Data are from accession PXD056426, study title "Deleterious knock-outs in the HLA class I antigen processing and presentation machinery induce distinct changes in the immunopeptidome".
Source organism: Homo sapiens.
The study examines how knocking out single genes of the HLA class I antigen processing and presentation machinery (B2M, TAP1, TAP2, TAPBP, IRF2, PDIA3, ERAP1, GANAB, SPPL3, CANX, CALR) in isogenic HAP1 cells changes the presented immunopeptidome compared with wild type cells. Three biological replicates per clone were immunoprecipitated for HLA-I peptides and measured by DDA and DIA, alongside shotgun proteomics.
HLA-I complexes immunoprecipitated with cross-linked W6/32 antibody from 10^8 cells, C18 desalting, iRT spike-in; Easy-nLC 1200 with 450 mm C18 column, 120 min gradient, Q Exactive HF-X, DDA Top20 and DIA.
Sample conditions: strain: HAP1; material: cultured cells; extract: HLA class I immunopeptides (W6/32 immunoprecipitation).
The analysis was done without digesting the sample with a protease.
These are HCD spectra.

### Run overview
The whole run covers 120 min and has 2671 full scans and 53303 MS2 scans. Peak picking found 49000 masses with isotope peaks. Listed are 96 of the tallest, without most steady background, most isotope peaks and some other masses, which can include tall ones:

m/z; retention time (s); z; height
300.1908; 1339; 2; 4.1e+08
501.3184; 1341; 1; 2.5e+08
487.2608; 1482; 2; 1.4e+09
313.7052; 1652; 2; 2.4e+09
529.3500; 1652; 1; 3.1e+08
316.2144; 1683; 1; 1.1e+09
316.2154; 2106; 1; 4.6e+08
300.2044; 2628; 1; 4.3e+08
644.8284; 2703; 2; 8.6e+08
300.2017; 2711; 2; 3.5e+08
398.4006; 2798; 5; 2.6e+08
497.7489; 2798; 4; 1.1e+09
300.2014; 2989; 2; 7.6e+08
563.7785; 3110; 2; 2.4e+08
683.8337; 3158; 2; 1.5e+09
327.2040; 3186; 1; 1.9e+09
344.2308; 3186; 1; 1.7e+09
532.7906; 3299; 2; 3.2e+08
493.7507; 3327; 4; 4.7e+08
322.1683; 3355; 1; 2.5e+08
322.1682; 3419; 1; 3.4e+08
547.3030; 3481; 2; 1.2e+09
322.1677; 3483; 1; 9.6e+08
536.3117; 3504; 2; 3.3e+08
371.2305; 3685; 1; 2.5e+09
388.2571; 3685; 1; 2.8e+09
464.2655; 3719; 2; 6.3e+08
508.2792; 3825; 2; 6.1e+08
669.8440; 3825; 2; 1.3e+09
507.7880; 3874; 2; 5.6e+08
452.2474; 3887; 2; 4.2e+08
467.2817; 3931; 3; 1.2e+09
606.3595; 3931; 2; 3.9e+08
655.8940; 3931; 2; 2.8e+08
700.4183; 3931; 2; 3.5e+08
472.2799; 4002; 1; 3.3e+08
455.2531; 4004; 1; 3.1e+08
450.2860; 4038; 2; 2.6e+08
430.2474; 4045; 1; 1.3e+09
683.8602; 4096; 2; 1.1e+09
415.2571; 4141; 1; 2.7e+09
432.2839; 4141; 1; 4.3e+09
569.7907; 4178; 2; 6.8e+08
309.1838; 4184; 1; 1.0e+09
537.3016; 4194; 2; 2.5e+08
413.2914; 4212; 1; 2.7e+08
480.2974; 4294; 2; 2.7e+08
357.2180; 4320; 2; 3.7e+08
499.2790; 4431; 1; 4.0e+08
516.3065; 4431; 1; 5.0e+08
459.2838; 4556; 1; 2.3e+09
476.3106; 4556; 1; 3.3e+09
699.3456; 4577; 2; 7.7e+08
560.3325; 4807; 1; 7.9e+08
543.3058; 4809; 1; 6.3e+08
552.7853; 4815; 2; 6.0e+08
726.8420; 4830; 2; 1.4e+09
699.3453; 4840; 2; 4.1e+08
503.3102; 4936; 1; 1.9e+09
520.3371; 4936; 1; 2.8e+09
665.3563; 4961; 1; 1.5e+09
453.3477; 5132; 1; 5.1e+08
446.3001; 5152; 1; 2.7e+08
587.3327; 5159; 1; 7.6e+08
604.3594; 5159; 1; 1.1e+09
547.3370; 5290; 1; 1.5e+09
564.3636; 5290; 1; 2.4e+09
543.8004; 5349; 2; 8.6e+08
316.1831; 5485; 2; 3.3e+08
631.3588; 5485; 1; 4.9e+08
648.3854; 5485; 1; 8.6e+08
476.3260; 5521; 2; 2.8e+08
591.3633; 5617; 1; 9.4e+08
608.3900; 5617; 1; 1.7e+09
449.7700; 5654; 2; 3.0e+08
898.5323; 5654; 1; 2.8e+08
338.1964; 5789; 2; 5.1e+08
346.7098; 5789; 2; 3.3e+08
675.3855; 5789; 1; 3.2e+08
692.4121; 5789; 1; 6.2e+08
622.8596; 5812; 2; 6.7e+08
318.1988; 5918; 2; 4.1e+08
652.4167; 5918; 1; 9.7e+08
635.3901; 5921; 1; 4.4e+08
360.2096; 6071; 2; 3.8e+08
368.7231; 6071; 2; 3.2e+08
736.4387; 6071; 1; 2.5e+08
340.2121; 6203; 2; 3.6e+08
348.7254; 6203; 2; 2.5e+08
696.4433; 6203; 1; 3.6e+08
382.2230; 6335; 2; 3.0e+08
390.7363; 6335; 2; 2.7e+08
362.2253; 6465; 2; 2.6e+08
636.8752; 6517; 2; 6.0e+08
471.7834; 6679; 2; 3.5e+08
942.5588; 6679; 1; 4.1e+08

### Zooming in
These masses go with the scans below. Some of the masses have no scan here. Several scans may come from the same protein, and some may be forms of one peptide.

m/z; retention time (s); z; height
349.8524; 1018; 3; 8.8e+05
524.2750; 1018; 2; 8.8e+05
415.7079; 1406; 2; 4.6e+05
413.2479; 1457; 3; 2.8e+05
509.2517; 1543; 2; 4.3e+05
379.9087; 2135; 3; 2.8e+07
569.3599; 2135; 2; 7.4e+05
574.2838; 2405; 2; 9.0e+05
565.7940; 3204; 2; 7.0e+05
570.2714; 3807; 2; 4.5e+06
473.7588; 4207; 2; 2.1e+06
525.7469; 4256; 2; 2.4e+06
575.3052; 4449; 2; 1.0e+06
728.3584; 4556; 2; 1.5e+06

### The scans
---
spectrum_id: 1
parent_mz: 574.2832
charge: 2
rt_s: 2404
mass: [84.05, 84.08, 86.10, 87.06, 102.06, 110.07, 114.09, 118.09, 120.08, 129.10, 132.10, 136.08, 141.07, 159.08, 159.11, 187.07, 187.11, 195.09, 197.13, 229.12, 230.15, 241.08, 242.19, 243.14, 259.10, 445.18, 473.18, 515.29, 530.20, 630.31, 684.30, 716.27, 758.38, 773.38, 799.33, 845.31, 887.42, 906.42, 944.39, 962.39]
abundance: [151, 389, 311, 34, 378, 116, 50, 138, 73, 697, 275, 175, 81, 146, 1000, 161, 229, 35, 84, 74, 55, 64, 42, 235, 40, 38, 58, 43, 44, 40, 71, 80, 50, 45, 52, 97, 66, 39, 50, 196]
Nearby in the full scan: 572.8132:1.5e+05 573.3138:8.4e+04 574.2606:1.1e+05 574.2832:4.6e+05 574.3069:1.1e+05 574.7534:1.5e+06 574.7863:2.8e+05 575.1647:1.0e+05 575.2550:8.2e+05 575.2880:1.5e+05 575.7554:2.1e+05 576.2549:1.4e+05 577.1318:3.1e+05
What each peak is: y1 (132.10), b2 (187.07), b5 (515.29), b6 (630.31), b7 (758.38), b8 (887.42), y1-18 (114.09), y2-18 (243.14), a2 (159.08), E-18 immonium (84.05), K-17 immonium (84.08), L/I immonium (86.10), E immonium (102.06)
Top hit: GETKVDQEEL 99%

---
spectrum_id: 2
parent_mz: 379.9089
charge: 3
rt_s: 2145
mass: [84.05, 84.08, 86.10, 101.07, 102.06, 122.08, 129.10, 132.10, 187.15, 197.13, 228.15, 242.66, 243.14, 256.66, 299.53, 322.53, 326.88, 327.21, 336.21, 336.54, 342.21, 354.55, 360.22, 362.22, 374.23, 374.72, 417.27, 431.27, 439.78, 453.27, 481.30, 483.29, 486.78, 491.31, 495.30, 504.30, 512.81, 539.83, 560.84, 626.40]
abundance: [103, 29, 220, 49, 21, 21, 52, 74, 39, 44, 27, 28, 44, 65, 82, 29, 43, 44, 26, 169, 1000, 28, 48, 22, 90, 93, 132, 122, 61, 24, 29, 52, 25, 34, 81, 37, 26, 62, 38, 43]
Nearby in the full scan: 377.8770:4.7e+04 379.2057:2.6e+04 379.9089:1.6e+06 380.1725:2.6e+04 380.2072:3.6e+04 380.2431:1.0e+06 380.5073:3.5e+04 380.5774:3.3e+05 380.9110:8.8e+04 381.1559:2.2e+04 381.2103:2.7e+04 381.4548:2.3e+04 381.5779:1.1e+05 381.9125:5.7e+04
What each peak is: y1 (132.10), y5 (626.40), y8^2+ (491.31), b2 (228.15), b4^2+ (256.66), b7^2+ (439.78), y2-17 (243.14), b6-17^2+ (374.72), b7-17^2+ (431.27), p-17^3+ (374.23), Q-17 immonium (84.05), L/I immonium (86.10), Q immonium (101.07)
Top hit: RAQRPRLQL 99%

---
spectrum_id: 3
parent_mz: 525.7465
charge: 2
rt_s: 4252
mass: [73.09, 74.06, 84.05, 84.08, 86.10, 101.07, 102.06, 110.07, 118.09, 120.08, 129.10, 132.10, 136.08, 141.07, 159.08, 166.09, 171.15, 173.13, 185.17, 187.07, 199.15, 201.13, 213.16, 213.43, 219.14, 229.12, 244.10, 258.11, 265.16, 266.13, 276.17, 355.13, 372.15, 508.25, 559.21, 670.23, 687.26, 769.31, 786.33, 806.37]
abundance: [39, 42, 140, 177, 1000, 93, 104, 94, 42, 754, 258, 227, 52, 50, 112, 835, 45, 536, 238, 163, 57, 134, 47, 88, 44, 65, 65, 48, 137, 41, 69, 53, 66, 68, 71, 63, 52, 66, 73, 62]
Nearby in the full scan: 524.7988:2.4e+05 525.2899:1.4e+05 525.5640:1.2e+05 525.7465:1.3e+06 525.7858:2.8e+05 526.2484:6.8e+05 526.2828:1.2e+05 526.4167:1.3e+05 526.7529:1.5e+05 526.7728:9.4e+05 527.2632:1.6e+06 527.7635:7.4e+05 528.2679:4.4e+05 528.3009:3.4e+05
What each peak is: y1 (166.09), y2 (265.16), b2 (187.07), b5 (559.21), b6 (687.26), b7 (786.33), b6-17 (670.23), b7-17 (769.31), a2 (159.08), internal NEQ (372.15), E-18 immonium (84.05), Q immonium (101.07), E immonium (102.06), F immonium (120.08)
Top hit: GEENEQVVF 99%

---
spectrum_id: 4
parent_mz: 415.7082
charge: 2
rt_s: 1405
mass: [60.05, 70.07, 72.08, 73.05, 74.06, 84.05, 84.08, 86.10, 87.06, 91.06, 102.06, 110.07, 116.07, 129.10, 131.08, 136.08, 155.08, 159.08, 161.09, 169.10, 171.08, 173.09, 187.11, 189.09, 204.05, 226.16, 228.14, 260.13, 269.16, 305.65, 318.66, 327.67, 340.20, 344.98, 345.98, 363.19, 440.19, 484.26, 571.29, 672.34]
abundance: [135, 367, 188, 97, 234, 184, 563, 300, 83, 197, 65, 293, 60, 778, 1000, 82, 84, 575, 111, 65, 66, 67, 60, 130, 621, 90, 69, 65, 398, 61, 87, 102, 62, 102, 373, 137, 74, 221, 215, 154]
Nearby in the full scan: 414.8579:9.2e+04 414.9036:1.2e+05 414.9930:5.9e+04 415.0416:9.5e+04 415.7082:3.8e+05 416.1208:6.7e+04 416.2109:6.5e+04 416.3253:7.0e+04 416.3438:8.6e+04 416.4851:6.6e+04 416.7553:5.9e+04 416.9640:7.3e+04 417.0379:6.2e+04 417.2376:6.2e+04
What each peak is: y2 (269.16), y3 (340.20), y5 (484.26), y6 (571.29), y7 (672.34), b2 (159.08), b3 (260.13), y7-18^2+ (327.67), y8-18^2+ (363.19), a1 (60.05), a2 (131.08), internal AT-18 (155.08), internal TS-28 (161.09), internal TS-18 (171.08), internal AT (173.09), internal TS (189.09), T immonium (74.06), L/I immonium (86.10), H immonium (110.07)
Top hit: SATSGSAHL 99%

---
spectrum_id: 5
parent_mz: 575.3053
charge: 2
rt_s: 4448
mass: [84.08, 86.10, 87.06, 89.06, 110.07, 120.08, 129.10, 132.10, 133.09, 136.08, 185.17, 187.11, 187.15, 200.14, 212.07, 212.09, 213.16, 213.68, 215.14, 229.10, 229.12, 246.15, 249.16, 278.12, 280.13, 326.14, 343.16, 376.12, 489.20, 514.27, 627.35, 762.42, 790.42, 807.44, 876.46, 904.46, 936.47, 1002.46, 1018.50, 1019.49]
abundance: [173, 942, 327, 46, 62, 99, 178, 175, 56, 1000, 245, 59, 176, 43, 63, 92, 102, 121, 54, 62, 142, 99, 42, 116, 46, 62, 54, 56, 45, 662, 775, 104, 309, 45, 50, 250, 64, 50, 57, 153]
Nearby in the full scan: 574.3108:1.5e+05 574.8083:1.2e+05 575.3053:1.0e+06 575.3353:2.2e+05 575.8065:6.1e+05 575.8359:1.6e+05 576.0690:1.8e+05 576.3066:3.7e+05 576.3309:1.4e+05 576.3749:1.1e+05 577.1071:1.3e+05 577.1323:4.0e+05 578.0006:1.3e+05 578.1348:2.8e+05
What each peak is: y1 (132.10), y2 (246.15), b4 (514.27), b5 (627.35), b6 (790.42), b7 (904.46), b8 (1018.50), y2-17 (229.12), y3-17 (343.16), a6 (762.42), a7 (876.46), internal NN (229.10), internal YN (278.12), L/I immonium (86.10), N immonium (87.06), Y immonium (136.08)
Top hit: RELDIYNNL 99%

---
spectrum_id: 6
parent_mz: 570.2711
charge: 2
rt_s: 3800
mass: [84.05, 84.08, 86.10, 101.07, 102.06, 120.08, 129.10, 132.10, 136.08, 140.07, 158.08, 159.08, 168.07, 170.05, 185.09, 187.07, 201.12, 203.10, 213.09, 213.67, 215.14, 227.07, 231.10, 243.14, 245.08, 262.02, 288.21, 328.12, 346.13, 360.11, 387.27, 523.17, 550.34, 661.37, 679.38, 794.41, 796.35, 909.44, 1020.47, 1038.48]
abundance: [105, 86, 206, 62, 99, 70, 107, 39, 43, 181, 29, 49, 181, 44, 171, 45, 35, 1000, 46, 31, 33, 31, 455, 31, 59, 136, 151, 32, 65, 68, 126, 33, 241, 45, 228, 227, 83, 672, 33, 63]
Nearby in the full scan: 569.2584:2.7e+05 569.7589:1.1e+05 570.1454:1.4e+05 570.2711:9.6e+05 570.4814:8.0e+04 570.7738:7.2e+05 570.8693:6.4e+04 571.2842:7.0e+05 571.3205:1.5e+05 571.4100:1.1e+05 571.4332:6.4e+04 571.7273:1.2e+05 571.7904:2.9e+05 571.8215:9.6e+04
What each peak is: y1 (132.10), y2 (288.21), y3 (387.27), y4 (550.34), y5 (679.38), y6 (794.41), y7 (909.44), y8 (1038.48), b2 (231.10), b3 (346.13), y5-18 (661.37), y8-18 (1020.47), b2-18 (213.09), b3-18 (328.12), a2 (203.10), internal ED-18 (227.07), internal ED (245.08), internal EDD (360.11), internal DDEY (523.17), E-18 immonium (84.05), L/I immonium (86.10), E immonium (102.06), Y immonium (136.08)
Top hit: TEDDEYVRL 99%

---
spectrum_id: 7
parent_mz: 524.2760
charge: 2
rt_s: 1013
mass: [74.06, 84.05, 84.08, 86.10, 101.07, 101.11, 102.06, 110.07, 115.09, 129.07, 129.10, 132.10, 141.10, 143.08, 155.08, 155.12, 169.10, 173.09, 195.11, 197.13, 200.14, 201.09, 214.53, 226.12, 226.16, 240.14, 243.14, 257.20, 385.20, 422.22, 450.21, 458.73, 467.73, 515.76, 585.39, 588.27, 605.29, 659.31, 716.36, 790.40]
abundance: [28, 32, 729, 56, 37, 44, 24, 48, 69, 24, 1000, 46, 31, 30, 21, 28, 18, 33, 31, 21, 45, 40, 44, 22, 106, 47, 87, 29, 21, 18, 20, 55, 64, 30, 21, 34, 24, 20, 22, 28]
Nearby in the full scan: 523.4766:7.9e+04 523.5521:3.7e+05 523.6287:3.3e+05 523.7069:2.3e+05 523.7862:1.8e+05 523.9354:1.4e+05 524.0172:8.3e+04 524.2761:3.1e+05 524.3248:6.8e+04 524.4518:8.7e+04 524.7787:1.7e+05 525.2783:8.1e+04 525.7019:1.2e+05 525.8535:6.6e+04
What each peak is: y1 (132.10), y7 (790.40), b5 (588.27), b6 (716.36), b8^2+ (458.73), y2-18 (243.14), b2-18 (240.14), b7-18^2+ (385.20), b8-17^2+ (450.21), a1 (101.11), p-17^2+ (515.76), T immonium (74.06), E-18 immonium (84.05), K-17 immonium (84.08), L/I immonium (86.10), E immonium (102.06)
Top hit: KETNDKAEL 99%

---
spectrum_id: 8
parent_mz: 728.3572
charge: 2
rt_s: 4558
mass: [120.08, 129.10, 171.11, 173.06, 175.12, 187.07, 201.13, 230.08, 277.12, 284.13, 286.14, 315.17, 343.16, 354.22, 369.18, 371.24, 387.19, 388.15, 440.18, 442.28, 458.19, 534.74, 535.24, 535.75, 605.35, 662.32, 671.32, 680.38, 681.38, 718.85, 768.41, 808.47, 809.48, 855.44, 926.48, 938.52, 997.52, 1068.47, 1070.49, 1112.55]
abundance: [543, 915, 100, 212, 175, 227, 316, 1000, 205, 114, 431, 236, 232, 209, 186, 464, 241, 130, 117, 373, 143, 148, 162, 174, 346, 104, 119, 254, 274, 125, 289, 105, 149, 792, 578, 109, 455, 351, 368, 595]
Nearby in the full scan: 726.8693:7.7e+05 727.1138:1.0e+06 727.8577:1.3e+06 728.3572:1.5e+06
What each peak is: -
Top hit: unidentified

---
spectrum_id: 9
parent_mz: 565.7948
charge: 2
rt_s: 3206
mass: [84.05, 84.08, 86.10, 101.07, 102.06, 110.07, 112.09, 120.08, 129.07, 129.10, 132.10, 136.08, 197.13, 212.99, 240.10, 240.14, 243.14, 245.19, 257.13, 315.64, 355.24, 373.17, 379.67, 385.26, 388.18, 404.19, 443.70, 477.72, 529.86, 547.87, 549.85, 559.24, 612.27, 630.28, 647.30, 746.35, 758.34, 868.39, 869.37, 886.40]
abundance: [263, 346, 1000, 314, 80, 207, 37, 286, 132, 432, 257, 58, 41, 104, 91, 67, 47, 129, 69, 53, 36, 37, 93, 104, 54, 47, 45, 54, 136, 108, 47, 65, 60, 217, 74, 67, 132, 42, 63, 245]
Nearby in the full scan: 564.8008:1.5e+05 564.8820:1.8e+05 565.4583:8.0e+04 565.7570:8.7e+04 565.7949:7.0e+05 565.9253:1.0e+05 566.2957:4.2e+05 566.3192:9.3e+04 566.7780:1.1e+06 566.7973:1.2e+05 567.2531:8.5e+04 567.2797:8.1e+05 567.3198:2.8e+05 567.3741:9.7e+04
What each peak is: y1 (132.10), y2 (245.19), b3 (373.17), b5 (559.24), b6 (630.28), b6^2+ (315.64), b7 (758.34), b7^2+ (379.67), b8 (886.40), b8^2+ (443.70), y3-18 (355.24), b2-18 (240.14), b6-18 (612.27), b8-18 (868.39), b8-17 (869.37), internal GA (129.07), internal QQ (257.13), E-18 immonium (84.05), K-17 immonium (84.08), L/I immonium (86.10), Q immonium (101.07), E immonium (102.06)
Top hit: KEDEGAQQLL 99%

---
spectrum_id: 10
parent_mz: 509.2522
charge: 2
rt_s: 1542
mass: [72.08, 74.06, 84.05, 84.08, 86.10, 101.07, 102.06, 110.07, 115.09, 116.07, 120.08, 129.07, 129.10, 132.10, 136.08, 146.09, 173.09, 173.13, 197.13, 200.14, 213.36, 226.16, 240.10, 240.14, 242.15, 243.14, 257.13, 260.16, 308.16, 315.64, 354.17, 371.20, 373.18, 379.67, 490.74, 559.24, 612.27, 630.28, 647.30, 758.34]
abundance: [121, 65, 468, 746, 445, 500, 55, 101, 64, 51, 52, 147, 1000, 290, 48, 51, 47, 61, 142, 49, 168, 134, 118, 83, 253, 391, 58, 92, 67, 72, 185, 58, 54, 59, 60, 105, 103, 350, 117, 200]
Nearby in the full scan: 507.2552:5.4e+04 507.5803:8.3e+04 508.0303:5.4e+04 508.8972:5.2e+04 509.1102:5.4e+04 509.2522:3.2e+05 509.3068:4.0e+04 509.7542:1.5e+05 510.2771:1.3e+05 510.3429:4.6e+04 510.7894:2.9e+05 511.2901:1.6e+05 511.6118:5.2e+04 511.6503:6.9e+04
Relative to scan 9, the neutral mass is about 113.09 Da lighter. Shared peaks include that scan's b3, b5, b6, b6^2+, b7, b7^2+ and y1.
What each peak is: y1 (132.10), y2 (260.16), b3 (373.18), b5 (559.24), b6 (630.28), b6^2+ (315.64), b7 (758.34), b7^2+ (379.67), y2-18 (242.15), y2-17 (243.14), y3-17 (371.20), b2-18 (240.14), b6-18 (612.27), internal GAQ (257.13), E-18 immonium (84.05), K-17 immonium (84.08), L/I immonium (86.10), Q immonium (101.07), E immonium (102.06)
Top hit: KEDEGAQQL 99%

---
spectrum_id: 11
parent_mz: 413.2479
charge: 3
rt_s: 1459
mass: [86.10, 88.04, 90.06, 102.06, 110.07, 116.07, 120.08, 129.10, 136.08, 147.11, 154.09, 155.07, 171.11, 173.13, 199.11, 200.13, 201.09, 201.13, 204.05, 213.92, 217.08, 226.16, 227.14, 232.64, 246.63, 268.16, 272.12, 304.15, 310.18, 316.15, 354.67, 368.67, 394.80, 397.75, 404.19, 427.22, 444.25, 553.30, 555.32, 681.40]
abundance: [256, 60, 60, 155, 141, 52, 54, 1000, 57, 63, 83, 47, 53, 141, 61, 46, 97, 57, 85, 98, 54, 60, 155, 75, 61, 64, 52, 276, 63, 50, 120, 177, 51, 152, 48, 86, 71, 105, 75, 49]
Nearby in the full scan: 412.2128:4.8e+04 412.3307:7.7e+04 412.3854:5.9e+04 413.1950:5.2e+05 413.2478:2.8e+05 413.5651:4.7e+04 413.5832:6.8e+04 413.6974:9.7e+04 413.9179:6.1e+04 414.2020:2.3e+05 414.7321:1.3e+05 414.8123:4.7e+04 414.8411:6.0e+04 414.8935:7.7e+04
What each peak is: y1 (147.11), y2 (310.18), y4 (553.30), y5 (681.40), y6^2+ (397.75), y9^2+ (555.32), b4 (444.25), y1-18 (129.10), b2-17 (199.11), b4-17 (427.22), internal SID (316.15), L/I immonium (86.10), D immonium (88.04), Y immonium (136.08)
Top hit: KSIDLKDKYK 99%

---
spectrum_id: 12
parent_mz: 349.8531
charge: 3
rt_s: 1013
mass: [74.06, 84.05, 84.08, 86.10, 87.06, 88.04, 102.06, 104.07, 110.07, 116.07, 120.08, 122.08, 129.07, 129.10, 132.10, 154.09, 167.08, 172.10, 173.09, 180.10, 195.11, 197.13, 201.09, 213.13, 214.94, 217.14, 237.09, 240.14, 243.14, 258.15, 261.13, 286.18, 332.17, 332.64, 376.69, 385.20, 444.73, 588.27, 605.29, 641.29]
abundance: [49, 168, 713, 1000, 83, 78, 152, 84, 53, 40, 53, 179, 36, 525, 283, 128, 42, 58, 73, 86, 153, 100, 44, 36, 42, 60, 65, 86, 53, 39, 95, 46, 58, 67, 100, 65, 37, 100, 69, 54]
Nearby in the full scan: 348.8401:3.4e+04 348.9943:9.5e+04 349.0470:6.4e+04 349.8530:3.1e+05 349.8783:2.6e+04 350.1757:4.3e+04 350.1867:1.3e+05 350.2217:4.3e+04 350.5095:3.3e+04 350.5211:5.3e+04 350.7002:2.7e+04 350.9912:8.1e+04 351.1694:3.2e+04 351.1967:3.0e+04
What each peak is: y1 (132.10), b2 (258.15), b3^2+ (180.10), b5 (588.27), y2-18 (243.14), b2-18 (240.14), b7-18^2+ (385.20), T immonium (74.06), E-18 immonium (84.05), K-17 immonium (84.08), L/I immonium (86.10), N immonium (87.06), D immonium (88.04), E immonium (102.06)
Top hit: KETNDKAEL 99%

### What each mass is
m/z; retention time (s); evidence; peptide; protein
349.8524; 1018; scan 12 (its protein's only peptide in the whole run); KETNDKAEL; IK (rests on one peptide)
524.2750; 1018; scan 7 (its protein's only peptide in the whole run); KETNDKAEL; IK (rests on one peptide)
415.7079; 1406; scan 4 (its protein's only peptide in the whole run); SATSGSAHL; AMOTL2 (rests on one peptide)
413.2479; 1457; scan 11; KSIDLKDKYK; HSPD1
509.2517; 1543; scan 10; KEDEGAQQL; KIF7
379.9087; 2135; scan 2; RAQRPRLQL; EIF4H
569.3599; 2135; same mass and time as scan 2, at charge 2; RAQRPRLQL; EIF4H
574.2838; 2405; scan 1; GETKVDQEEL; N4BP2
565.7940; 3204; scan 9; KEDEGAQQLL; KIF7
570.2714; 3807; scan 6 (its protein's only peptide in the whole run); TEDDEYVRL; PLD6 (rests on one peptide)
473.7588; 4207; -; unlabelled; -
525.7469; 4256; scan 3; GEENEQVVF; RANBP2 (or a close relative)
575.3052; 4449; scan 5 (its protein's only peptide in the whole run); RELDIYNNL; BCL3 (rests on one peptide)
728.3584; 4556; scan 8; unlabelled; -

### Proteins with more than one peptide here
- Scans 9 and 10: 2 peptides of Kinesin-like protein KIF7 (KIF7, Q2M1P5). These scans cover residues 481-490 of its 1343 residues.